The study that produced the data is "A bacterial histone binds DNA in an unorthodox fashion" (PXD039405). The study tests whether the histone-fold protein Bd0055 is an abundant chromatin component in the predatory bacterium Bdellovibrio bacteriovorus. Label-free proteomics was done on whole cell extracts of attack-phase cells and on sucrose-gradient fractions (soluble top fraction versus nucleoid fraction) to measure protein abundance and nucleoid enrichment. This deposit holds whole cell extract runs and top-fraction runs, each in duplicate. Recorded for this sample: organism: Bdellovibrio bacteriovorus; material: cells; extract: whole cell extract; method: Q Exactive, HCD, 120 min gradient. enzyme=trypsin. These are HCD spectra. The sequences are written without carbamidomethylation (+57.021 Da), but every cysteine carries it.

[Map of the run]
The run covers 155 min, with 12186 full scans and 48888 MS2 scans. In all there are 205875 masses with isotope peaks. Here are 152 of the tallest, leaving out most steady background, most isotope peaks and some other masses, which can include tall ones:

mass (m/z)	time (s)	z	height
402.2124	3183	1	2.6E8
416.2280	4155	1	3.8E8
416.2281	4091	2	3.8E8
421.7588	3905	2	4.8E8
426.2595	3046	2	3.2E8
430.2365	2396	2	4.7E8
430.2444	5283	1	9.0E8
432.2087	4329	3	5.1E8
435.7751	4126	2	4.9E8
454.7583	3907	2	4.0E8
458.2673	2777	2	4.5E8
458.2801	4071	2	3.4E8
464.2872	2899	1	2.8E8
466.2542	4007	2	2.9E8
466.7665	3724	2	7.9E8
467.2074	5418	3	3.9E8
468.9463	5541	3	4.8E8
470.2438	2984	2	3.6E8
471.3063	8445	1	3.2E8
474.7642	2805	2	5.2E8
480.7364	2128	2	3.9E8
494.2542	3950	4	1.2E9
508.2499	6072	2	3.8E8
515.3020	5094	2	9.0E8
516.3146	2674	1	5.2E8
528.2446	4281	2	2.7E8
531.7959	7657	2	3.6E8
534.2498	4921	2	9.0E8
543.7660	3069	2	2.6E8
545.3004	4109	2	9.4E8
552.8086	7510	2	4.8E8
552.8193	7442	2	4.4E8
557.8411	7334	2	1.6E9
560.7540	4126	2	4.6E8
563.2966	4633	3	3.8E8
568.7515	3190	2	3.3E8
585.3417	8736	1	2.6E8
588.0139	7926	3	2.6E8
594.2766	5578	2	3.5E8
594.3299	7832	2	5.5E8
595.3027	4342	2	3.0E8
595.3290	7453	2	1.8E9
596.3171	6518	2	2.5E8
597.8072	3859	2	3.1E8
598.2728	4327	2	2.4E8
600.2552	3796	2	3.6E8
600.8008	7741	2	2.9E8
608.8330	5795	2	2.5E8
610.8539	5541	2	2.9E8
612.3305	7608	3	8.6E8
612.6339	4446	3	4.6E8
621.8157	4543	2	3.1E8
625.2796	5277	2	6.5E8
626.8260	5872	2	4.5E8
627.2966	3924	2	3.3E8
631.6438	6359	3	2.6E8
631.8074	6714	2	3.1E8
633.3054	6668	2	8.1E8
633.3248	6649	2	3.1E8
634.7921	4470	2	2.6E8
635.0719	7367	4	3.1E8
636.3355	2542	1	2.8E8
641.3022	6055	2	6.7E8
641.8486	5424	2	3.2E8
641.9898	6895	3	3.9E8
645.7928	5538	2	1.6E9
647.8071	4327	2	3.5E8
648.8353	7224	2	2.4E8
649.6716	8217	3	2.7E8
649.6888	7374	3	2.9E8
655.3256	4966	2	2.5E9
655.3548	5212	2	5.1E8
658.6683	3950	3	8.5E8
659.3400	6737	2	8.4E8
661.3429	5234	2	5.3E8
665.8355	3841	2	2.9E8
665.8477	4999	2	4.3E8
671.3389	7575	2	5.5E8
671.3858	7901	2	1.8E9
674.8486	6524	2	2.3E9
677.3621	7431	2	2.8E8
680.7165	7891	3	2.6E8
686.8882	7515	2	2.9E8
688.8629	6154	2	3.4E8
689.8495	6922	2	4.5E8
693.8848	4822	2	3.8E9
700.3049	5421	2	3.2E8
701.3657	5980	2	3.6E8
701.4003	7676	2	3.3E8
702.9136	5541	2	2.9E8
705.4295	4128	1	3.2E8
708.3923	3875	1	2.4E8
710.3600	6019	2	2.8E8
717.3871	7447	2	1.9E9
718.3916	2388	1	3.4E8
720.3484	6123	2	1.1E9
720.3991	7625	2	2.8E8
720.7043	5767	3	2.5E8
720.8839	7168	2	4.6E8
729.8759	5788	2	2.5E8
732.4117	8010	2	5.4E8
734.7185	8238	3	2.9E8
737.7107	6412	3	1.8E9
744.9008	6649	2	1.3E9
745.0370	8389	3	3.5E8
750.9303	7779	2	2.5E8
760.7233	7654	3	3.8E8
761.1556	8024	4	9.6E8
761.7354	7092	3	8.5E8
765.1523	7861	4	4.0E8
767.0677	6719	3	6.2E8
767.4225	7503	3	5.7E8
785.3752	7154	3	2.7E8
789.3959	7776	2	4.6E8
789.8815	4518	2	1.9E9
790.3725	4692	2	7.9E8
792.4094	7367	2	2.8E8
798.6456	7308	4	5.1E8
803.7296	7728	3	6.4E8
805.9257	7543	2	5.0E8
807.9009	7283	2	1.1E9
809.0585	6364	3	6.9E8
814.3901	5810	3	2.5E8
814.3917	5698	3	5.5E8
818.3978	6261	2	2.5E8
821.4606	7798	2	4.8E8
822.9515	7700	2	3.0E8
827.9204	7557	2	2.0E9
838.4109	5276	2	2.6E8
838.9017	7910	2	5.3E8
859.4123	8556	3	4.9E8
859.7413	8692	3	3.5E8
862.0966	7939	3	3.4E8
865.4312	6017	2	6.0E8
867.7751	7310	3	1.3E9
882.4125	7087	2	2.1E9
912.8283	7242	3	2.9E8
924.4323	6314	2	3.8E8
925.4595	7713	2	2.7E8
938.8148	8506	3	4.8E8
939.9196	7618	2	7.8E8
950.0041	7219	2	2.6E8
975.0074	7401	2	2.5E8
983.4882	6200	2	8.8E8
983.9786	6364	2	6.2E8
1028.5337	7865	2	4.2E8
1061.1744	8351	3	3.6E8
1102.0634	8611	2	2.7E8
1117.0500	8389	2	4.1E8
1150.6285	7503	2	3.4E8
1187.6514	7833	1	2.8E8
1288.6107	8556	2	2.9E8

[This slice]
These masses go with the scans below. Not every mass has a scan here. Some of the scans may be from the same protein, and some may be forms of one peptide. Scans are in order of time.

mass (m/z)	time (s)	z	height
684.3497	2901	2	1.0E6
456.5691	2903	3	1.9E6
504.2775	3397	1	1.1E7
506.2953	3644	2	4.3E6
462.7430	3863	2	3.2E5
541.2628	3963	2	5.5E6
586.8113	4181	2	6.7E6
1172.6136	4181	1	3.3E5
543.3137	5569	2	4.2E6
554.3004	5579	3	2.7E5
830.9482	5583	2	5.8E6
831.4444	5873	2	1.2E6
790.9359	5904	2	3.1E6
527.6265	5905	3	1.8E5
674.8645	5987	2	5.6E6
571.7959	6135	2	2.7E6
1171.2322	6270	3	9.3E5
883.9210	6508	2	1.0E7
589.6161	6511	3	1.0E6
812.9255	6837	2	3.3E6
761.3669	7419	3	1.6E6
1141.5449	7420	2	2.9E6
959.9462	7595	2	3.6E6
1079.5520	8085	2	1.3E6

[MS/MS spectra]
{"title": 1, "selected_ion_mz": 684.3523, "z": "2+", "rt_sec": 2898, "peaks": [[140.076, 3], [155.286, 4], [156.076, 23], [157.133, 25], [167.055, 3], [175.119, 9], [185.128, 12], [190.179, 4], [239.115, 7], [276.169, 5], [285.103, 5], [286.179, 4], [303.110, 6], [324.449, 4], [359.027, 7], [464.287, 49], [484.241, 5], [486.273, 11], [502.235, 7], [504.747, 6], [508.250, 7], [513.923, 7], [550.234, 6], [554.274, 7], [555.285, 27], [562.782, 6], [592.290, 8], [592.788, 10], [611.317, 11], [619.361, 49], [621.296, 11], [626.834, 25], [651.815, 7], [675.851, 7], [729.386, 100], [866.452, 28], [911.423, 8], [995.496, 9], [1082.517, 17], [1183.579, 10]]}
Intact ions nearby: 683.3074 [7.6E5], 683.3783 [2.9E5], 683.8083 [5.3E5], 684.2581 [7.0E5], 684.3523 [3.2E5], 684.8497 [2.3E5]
Explained peaks:
157.133: a2
175.119: y1
185.128: b2
286.179: b3
484.241: b5-H2O
486.273: y4-NH3
592.290: y10(2+)
592.788: y10(2+) iso1
621.296: b6-H2O
729.386: y6
866.452: y7
995.496: y8
1082.517: y9
1183.579: y10
First choice: ALTSEHPEQSLR
Probability correct: 99%
From: Uncharacterized protein (Bd0095, Q6MRI4)

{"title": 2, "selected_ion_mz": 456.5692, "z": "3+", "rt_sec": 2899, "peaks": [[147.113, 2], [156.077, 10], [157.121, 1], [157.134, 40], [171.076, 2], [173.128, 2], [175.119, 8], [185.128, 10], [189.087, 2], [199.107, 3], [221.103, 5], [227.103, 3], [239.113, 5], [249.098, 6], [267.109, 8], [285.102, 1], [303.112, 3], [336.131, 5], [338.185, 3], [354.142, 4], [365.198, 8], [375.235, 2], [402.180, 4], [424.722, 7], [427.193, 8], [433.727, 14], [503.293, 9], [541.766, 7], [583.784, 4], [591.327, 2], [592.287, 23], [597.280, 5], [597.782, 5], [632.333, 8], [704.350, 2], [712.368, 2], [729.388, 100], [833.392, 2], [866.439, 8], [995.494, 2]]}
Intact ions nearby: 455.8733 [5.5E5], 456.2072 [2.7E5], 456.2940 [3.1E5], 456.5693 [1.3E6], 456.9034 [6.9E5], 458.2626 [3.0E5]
The same neutral mass as scan 1, in a different charge state and at about the same time. Recurring here: that scan's b2, y1, y6, y7, y8 and y10(2+).
Explained peaks:
157.134: a2
171.076: int(TS-H2O)
175.119: y1
185.128: b2
189.087: int(TS)
199.107: int(PE-CO)
227.103: int(PE)
239.113: int(EH-CO)
249.098: int(EH-H2O)
267.109: int(EH)
336.131: int(SEH-H2O)
354.142: int(SEH)
365.198: y6(2+)
375.235: y3
424.722: y7-H2O(2+)
433.727: y7(2+)
503.293: y4
541.766: y9(2+)
592.287: y10(2+)
632.333: y5
712.368: y6-NH3
729.388: y6
866.439: y7
995.494: y8
First choice: ALTSEHPEQSLR
Probability correct: 99%
From: Uncharacterized protein (Bd0095, Q6MRI4)

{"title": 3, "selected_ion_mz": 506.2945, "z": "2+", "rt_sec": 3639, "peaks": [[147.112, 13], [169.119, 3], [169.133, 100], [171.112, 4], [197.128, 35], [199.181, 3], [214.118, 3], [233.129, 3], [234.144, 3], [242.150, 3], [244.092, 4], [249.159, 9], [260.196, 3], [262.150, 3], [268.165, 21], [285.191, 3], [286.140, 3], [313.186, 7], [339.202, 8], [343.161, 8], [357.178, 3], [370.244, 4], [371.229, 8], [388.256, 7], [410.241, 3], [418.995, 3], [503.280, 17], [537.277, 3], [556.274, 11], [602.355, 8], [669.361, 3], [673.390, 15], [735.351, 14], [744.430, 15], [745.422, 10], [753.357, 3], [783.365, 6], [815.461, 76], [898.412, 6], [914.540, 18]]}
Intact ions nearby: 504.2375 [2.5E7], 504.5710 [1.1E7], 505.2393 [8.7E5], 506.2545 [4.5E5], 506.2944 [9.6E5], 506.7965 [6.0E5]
Explained peaks:
147.112: y1
169.133: a2
171.112: int(VA)
197.128: b2
214.118: int(AAA)
242.150: int(QI)
244.092: int(DQ)
260.196: y2
268.165: b3
286.140: int(AVD)
313.186: int(VAAA)
339.202: b4
343.161: int(VDQ)
357.178: int(DQI)
370.244: y3-H2O
371.229: y3-NH3
388.256: y3
410.241: b5
503.280: y4
602.355: y5
673.390: y6
744.430: y7
815.461: y8
914.540: y9
First choice: PVAAAVDQIK
Probability correct: 99%
From: Uncharacterized protein (Bd0095, Q6MRI4)

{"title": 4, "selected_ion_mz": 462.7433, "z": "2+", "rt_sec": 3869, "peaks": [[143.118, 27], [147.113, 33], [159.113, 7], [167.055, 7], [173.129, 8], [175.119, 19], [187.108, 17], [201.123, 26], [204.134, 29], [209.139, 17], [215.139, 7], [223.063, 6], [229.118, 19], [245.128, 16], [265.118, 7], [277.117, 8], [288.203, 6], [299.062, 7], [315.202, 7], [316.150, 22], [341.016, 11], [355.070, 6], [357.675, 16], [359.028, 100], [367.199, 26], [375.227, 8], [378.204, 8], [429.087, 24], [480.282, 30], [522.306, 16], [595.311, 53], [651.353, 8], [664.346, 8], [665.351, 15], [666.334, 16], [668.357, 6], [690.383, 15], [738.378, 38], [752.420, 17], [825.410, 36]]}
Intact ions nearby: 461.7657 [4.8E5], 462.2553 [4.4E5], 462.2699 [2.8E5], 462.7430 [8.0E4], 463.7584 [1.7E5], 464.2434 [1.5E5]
Explained peaks:
159.113: a2
175.119: y1
187.108: b2
245.128: y2-NH3
522.306: y4
738.378: y6
825.410: y7
First choice: VSSEFLSR
Probability correct: 99%
From: Uncharacterized protein (Bd3094, Q6MIQ7)

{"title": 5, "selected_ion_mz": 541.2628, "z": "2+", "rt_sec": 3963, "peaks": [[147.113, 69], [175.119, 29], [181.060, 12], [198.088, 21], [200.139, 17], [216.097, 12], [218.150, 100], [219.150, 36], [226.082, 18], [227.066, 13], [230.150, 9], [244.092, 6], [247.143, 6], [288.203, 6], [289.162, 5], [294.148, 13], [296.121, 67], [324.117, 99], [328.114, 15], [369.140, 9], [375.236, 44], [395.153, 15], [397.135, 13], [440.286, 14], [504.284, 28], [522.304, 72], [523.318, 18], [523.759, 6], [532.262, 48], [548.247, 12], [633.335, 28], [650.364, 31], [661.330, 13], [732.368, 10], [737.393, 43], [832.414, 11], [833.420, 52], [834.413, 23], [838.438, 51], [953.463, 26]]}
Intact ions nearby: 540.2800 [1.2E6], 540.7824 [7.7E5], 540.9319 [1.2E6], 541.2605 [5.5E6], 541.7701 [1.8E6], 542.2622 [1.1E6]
Explained peaks:
175.119: y1
216.097: a2
226.082: b2-H2O
227.066: b2-NH3
244.092: b2
288.203: y2
328.114: b3-NH3
375.236: y3
522.304: y4
532.262: precursor-H2O(2+)
633.335: y5-NH3
650.364: y5
737.393: y6
838.438: y7
953.463: y8
First choice: QDTSQFSIR
Probability correct: 90%
From: Putative lipoprotein (Bd2031, Q6MLH9)

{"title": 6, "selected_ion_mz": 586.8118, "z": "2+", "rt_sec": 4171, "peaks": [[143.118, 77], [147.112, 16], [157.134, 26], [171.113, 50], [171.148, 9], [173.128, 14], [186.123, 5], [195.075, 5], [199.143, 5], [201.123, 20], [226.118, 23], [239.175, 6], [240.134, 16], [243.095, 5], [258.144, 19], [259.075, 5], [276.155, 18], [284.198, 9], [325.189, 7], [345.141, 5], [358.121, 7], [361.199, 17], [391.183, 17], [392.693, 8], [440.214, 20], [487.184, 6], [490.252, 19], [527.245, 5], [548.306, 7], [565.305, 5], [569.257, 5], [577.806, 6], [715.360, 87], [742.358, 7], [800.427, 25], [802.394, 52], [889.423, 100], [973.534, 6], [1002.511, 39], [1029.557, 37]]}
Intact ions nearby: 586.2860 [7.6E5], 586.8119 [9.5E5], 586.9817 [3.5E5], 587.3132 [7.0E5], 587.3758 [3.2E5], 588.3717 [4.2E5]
Explained peaks:
143.118: a2
147.112: y1
171.113: b2
173.128: int(LS-CO)
201.123: int(LS)
226.118: int(PQ)
258.144: y2-H2O
276.155: y2
284.198: b3
325.189: int(PQV)
391.183: y3
392.693: y7-H2O(2+)
440.214: int(PQVD)
490.252: y4
569.257: int(PQVDE)
577.806: precursor-H2O(2+)
715.360: y6
802.394: y7
889.423: y8
1002.511: y9
First choice: GILSSPQVDEK
Probability correct: 99%
From: Putative lipoprotein (Bd2031, Q6MLH9)

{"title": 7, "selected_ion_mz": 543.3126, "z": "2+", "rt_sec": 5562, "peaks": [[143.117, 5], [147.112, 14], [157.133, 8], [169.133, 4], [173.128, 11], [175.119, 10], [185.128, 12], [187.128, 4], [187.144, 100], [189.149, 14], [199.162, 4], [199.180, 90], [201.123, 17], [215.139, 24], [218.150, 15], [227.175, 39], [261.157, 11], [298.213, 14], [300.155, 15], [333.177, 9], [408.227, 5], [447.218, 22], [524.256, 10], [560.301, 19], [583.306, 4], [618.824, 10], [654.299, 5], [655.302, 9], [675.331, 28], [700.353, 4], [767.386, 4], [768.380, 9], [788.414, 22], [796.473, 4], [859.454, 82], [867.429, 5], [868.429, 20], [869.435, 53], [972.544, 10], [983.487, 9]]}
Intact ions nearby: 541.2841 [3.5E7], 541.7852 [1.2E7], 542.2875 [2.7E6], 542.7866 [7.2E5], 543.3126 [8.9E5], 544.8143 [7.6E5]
Explained peaks:
147.112: y1
157.133: int(IA-CO)
185.128: int(IA)
199.180: a2
201.123: y2-NH3
218.150: y2
227.175: b2
298.213: b3
300.155: int(AID)
333.177: y3
447.218: y4
560.301: y5
675.331: y6
788.414: y7
859.454: y8
972.544: y9
First choice: IIAIDINDAK
Probability correct: 99%
From: S-(hydroxymethyl)glutathione dehydrogenase (adhC, Q6MPF7)

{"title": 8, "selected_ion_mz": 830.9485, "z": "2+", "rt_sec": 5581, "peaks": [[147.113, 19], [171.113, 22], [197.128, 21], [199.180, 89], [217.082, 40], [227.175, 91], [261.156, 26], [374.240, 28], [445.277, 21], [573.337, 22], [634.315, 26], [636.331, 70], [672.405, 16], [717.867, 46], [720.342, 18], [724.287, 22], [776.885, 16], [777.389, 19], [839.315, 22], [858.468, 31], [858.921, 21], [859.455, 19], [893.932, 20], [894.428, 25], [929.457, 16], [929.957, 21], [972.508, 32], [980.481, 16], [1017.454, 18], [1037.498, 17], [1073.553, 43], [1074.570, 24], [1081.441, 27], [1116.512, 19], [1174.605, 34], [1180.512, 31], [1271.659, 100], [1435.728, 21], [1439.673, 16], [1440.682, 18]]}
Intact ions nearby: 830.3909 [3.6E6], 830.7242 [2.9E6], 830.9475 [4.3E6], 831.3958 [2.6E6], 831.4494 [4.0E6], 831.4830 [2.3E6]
Explained peaks:
147.113: y1
199.180: a2
227.175: b2
261.156: y2
374.240: y3
445.277: y4
573.337: y5
636.331: y12(2+)
672.405: y6
717.867: y13(2+)
858.468: y8
972.508: y9
1073.553: y10
1174.605: y11
1271.659: y12
First choice: LIYPTTNGEVQALNK
Probability correct: 99%
From: Putative lipoprotein (Bd2031, Q6MLH9)

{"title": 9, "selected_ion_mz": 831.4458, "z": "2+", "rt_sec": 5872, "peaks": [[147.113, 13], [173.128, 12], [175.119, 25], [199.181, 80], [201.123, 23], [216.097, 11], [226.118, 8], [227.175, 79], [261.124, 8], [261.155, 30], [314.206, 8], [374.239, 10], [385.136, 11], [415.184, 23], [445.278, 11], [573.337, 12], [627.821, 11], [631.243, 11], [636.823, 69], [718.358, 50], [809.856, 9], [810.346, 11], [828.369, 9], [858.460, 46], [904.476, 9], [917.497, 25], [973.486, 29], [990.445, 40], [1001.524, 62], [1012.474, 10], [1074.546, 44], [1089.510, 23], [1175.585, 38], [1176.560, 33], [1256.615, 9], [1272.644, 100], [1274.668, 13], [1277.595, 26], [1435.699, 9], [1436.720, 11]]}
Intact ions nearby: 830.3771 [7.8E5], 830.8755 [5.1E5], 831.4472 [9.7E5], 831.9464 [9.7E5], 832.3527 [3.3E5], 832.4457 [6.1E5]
Compared with scan 8, the neutral mass is about 0.99 Da heavier. Recurring here: scan 8's b2, y1, y2, y3, y4, y5 and y8. Shifted by that mass, divided by the ion's charge: scan 8's y9 to 973.486, y10 to 1074.546, y11 to 1175.585, y12 to 1272.644, y12(2+) to 636.823.
Explained peaks:
147.113: y1
199.181: a2
227.175: b2
261.124: int(YP)
261.155: y2
374.239: y3
415.184: int(PTTN(deam))
445.278: y4
573.337: y5
627.821: y12-H2O(2+)
636.823: y12(2+)
718.358: y13(2+)
858.460: y8
973.486: y9
1074.546: y10
1175.585: y11
1272.644: y12
1435.699: y13
First choice: LIYPTTN(deam)GEVQALNK
Probability correct: 90%
From: Putative lipoprotein (Bd2031, Q6MLH9)

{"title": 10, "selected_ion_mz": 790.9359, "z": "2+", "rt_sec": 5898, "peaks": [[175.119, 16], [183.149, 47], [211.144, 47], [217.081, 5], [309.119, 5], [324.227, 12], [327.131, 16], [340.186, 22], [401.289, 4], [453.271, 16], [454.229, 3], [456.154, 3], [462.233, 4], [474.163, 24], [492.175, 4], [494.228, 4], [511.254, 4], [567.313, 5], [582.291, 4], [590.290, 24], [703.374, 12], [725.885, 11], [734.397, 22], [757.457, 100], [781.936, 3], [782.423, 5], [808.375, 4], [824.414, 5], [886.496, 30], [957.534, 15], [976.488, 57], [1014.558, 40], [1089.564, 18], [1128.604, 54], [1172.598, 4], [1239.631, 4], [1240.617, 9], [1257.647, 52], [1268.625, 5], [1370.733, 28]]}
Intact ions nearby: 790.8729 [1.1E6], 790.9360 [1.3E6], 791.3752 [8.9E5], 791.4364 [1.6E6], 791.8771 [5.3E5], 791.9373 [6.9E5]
Explained peaks:
175.119: y1
183.149: a2
211.144: b2
324.227: b3
340.186: int(PIE)
401.289: y3
453.271: b4
454.229: int(PIEN)
511.254: int(PIENG)
567.313: b5
582.291: int(PIENGA)
725.885: y14-NH3(2+)
734.397: y14(2+)
757.457: y7
781.936: precursor-H2O(2+)
782.423: precursor-NH3(2+)
824.414: b8
886.496: y8
957.534: y9
1014.558: y10
1128.604: y11
1239.631: y12-H2O
1240.617: y12-NH3
1257.647: y12
1370.733: y13
First choice: LPIENGAEPSATLIR
Probability correct: 99%
From: Putative lipoprotein (Bd2031, Q6MLH9)
Probably mixed in: ESQM(ox)IWSLGASAER (2+), giving b2 217.081, y4 462.233, b4 492.175, y6 590.290, y7 703.374, y9 976.488, y10 1089.564

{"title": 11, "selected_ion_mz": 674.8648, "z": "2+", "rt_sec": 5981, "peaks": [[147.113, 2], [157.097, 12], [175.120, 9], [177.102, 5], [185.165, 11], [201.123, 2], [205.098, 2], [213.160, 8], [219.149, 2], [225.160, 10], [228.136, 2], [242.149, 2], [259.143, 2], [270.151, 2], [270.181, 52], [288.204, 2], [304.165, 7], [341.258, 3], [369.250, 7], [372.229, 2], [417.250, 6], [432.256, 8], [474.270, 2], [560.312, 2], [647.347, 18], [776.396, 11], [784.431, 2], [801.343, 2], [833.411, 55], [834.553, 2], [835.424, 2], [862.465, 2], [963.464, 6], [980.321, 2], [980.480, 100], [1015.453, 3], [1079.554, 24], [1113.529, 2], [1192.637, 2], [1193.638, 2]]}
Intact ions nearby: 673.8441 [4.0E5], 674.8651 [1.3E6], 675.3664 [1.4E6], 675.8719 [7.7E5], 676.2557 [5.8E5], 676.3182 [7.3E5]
Explained peaks:
157.097: b2
175.120: y1
177.102: int(FG-CO)
185.165: int(VL-CO)
201.123: int(SL)
205.098: int(FG)
213.160: int(VL)
270.181: b3
288.204: y2
304.165: int(VFG)
341.258: a4
369.250: b4
417.250: int(LVFG)
432.256: y4
560.312: y5
647.347: y6
776.396: y7
833.411: y8
980.480: y9
1079.554: y10
1192.637: y11
1193.638: y11 iso1
First choice: GVLVFGESQGSLR
Probability correct: 99%
From: Putative lipoprotein (Bd2031, Q6MLH9)

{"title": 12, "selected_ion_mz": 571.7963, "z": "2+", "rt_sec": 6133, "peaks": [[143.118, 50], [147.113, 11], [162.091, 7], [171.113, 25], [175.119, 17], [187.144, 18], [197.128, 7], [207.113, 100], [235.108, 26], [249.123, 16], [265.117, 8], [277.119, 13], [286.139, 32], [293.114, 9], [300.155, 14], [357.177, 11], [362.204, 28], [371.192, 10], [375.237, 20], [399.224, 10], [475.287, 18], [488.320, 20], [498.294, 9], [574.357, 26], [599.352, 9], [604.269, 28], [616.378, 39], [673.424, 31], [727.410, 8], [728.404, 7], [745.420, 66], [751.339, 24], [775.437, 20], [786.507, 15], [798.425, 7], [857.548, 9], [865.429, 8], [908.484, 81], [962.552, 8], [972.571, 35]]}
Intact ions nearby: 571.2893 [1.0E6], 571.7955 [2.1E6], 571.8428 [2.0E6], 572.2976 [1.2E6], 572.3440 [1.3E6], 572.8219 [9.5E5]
Explained peaks:
175.119: y1
207.113: a2
235.108: b2
265.117: int(YE-CO)
293.114: int(YE)
371.192: int(EQL)
375.237: y3
488.320: y4
599.352: y5-NH3
616.378: y5
727.410: y6-H2O
745.420: y6
908.484: y7
First choice: SFYEQLSLR
Probability correct: 99%
From: Uncharacterized protein (Bd0095, Q6MRI4)

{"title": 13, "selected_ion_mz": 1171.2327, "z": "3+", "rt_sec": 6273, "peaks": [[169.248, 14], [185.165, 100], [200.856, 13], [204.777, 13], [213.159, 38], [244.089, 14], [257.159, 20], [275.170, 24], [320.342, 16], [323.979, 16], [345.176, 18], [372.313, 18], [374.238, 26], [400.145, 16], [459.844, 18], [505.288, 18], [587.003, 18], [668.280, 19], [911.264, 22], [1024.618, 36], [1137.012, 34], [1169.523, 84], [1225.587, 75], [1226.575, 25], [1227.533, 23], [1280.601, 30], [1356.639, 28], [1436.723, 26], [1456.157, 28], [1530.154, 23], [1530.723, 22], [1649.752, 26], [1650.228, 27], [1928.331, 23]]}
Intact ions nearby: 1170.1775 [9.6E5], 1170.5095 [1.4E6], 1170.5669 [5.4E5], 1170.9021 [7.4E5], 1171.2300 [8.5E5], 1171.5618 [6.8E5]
Explained peaks: none made
First choice: unidentified

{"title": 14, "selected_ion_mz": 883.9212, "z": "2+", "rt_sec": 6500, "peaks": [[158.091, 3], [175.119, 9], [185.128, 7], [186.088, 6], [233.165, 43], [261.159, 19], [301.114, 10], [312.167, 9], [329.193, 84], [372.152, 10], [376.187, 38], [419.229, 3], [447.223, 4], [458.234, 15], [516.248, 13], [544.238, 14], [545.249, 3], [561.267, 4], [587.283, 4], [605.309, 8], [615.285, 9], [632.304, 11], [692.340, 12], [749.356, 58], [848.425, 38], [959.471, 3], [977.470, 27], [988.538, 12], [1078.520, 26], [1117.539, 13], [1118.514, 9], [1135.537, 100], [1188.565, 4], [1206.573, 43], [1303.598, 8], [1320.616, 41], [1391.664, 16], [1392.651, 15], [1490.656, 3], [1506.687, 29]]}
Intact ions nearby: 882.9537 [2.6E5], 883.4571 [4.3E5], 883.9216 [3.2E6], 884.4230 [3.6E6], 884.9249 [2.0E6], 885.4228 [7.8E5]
Explained peaks:
158.091: y1-NH3
175.119: y1
186.088: int(AN)
233.165: a2
261.159: b2
301.114: int(DAN)
312.167: y3-NH3
329.193: y3
372.152: int(DANA)
376.187: b3
419.229: a4
447.223: b4
458.234: y4
544.238: b5-NH3
561.267: b5
605.309: y5
615.285: b6-NH3
632.304: b6
692.340: y6
749.356: y7
848.425: y8
977.470: y9
1078.520: y10
1117.539: y11-H2O
1118.514: y11-NH3
1135.537: y11
1188.565: y12-H2O
1206.573: y12
1303.598: y13-NH3
1320.616: y13
1391.664: y14
1506.687: y15
First choice: FLDANAGTEVGSFEPGR
Probability correct: 99%
From: Putative lipoprotein (Bd2031, Q6MLH9)

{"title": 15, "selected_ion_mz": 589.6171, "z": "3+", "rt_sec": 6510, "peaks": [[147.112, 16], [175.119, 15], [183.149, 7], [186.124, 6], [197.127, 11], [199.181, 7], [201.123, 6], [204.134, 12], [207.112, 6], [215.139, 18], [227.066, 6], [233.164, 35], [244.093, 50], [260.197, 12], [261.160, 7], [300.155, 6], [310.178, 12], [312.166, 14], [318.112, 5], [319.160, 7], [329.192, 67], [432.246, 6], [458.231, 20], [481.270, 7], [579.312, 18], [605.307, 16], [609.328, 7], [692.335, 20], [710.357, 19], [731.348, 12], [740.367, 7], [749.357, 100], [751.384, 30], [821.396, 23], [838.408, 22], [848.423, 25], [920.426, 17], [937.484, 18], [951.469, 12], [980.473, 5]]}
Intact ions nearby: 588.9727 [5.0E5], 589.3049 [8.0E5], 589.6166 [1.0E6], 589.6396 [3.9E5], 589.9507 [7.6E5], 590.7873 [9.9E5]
Same neutral mass as scan 14, in a different charge state and at about the same time. The peaks in common include that scan's b2, y1, y3, y4, y5, y6, y7 and y8.
Explained peaks:
175.119: y1
233.164: a2
261.160: b2
300.155: int(LDA)
312.166: y3-NH3
329.192: y3
458.231: y4
605.307: y5
692.335: y6
731.348: y7-H2O
749.357: y7
848.423: y8
First choice: FLDANAGTEVGSFEPGR
Probability correct: 99%
From: Putative lipoprotein (Bd2031, Q6MLH9)

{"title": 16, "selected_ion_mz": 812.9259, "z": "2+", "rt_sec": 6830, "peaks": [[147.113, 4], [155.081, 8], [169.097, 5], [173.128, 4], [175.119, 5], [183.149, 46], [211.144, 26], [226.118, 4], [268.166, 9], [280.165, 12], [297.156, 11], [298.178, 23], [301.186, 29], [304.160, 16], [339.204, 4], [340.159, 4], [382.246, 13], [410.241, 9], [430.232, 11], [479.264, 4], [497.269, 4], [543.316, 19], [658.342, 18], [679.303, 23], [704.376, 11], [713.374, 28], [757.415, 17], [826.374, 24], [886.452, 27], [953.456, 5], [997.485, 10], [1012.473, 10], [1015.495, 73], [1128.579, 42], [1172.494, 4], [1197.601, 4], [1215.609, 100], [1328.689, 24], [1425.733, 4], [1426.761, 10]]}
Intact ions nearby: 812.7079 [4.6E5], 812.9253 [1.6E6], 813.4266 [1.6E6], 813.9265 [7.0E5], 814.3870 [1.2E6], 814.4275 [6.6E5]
Explained peaks:
147.113: y1
155.081: int(GP)
169.097: int(AP)
183.149: int(PL-CO)
211.144: int(PL)
226.118: int(GAP)
280.165: int(PLS-H2O)
297.156: b4
298.178: int(PLS)
301.186: y3
339.204: int(GAPL)
382.246: a5
410.241: b5
430.232: y4
479.264: b6-H2O
497.269: b6
543.316: y5
658.342: y6
704.376: y13-H2O(2+)
713.374: y13(2+)
757.415: y7
886.452: y8
997.485: y9-H2O
1015.495: y9
1128.579: y10
1197.601: y11-H2O
1215.609: y11
1328.689: y12
1425.733: y13
First choice: AGAPLSIEEVDLEGPK
Probability correct: 99%
From: S-(hydroxymethyl)glutathione dehydrogenase (adhC, Q6MPF7)

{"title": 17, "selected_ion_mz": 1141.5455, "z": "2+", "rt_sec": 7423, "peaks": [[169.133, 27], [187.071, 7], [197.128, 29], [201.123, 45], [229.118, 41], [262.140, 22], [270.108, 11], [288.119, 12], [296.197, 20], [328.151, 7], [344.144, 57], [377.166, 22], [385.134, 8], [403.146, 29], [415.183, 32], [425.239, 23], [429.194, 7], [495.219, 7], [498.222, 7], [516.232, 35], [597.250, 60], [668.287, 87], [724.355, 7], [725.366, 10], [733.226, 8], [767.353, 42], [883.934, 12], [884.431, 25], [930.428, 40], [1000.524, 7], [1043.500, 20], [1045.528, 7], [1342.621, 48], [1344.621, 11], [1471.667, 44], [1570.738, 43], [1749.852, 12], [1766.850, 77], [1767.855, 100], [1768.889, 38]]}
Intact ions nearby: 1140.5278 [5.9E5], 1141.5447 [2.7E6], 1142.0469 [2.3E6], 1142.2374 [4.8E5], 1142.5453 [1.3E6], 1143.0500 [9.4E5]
Explained peaks:
169.133: int(PV-CO)
187.071: int(DA)
197.128: int(PV)
201.123: a2
229.118: b2
262.140: y2
270.108: int(DAT-H2O)
288.119: int(DAT)
296.197: int(PVV)
344.144: b3
377.166: y3
415.183: b4
425.239: int(PVVE)
498.222: b5-H2O
516.232: b5
597.250: y5
668.287: y6
767.353: y7
883.934: y16(2+)
930.428: y8
1043.500: y9
1342.621: y12
1471.667: y13
1570.738: y14
1749.852: y16-NH3
1766.850: y16
1767.855: y16 iso1
First choice: DIDATPVVEGNQLYVAGYDDK
Probability correct: 99%
From: Putative lipoprotein (Bd2031, Q6MLH9)

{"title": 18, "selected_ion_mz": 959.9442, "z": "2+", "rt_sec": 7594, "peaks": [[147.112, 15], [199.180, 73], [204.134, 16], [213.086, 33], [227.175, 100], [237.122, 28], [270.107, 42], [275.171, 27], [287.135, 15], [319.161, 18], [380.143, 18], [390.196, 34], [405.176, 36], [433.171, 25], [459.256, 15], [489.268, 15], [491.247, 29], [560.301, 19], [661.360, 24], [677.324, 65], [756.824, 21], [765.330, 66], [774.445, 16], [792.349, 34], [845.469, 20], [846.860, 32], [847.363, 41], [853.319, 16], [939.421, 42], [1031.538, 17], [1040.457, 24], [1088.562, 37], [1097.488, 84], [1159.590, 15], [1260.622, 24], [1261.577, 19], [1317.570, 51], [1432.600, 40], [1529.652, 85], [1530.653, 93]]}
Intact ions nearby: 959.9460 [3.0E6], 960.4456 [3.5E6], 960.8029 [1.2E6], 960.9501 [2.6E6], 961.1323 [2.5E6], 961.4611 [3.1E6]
Explained peaks:
147.112: y1
199.180: a2
213.086: int(PD)
227.175: b2
270.107: int(PDG)
275.171: y3
433.171: int(YPDG)
491.247: y5
677.324: y6
765.330: y14(2+)
792.349: y7
846.860: y15(2+)
847.363: y15(2+) iso1
939.421: y8
1040.457: y9
1097.488: y10
1317.570: y12
1432.600: y13
1529.652: y14
1530.653: y14 iso1
First choice: LLYPDGYGTFDWSEGAK
Probability correct: 99%
From: Uncharacterized protein (Bd0095, Q6MRI4)

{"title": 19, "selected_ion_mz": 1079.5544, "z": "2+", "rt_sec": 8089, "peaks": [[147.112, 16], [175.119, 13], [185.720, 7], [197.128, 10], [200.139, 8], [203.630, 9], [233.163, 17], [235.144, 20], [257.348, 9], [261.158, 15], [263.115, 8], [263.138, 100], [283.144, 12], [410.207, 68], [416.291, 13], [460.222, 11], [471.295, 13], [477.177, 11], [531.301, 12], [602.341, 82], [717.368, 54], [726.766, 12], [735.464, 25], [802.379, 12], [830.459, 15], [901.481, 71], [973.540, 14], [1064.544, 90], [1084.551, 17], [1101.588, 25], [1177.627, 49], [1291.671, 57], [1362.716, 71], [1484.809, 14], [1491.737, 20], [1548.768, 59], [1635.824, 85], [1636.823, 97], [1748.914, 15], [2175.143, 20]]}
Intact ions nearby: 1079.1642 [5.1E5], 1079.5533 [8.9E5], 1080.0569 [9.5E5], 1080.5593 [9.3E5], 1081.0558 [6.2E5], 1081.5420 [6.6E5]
Explained peaks:
175.119: y1
233.163: int(FI-CO)
235.144: a2
261.158: int(FI)
263.138: b2
410.207: b3
531.301: y4
602.341: y5
717.368: y6
830.459: y7
901.481: y8
1064.544: y9
1177.627: y10
1291.671: y11
1362.716: y12
1491.737: y13
1548.768: y14
1635.824: y15
1636.823: y15 iso1
1748.914: y16
First choice: VYFISGEANLYAIDAGWIR
Probability correct: 99%
From: Putative lipoprotein (Bd2031, Q6MLH9)

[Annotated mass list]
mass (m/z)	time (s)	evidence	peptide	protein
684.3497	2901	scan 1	ALTSEHPEQSLR	Uncharacterized protein (Q6MRI4)
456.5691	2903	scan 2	ALTSEHPEQSLR	Uncharacterized protein (Q6MRI4)
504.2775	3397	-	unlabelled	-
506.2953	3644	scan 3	PVAAAVDQIK	Uncharacterized protein (Q6MRI4)
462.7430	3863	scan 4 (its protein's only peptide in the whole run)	VSSEFLSR	Uncharacterized protein (Q6MIQ7) (rests on one peptide)
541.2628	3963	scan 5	QDTSQFSIR	Putative lipoprotein (Q6MLH9)
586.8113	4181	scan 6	GILSSPQVDEK	Putative lipoprotein (Q6MLH9)
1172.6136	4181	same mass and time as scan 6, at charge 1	GILSSPQVDEK	Putative lipoprotein (Q6MLH9)
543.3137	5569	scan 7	IIAIDINDAK	adhC
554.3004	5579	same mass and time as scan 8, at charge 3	LIYPTTNGEVQALNK	Putative lipoprotein (Q6MLH9)
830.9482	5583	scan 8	LIYPTTNGEVQALNK	Putative lipoprotein (Q6MLH9)
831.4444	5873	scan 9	LIYPTTN(deam)GEVQALNK	Putative lipoprotein (Q6MLH9)
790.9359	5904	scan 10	LPIENGAEPSATLIR	Putative lipoprotein (Q6MLH9)
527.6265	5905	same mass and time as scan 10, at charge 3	LPIENGAEPSATLIR	Putative lipoprotein (Q6MLH9)
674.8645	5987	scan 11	GVLVFGESQGSLR	Putative lipoprotein (Q6MLH9)
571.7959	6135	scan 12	SFYEQLSLR	Uncharacterized protein (Q6MRI4)
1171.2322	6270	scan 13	unlabelled	-
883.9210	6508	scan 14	FLDANAGTEVGSFEPGR	Putative lipoprotein (Q6MLH9)
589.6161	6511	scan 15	FLDANAGTEVGSFEPGR	Putative lipoprotein (Q6MLH9)
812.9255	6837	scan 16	AGAPLSIEEVDLEGPK	adhC
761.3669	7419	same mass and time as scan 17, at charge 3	DIDATPVVEGNQLYVAGYDDK	Putative lipoprotein (Q6MLH9)
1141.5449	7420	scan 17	DIDATPVVEGNQLYVAGYDDK	Putative lipoprotein (Q6MLH9)
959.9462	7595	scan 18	LLYPDGYGTFDWSEGAK	Uncharacterized protein (Q6MRI4)
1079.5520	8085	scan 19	VYFISGEANLYAIDAGWIR	Putative lipoprotein (Q6MLH9)

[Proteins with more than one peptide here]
- Scans 1, 2, 3, 12 and 18: 4 peptides of Uncharacterized protein (Bd0095, Q6MRI4). These scans cover residues 56-67, 231-257 and 280-288 of its 370 residues.
- Scans 5, 6, 8, 9, 10, 11, 14, 15, 17 and 19: 8 peptides of Putative lipoprotein (Bd2031, Q6MLH9). These scans cover residues 92-106, 175-183, 228-248, 278-292, 316-356 and 360-378 of its 382 residues.
- Scans 7 and 16: 2 peptides of S-(hydroxymethyl)glutathione dehydrogenase (adhC, Q6MPF7). These scans cover residues 11-26 and 214-223 of its 369 residues.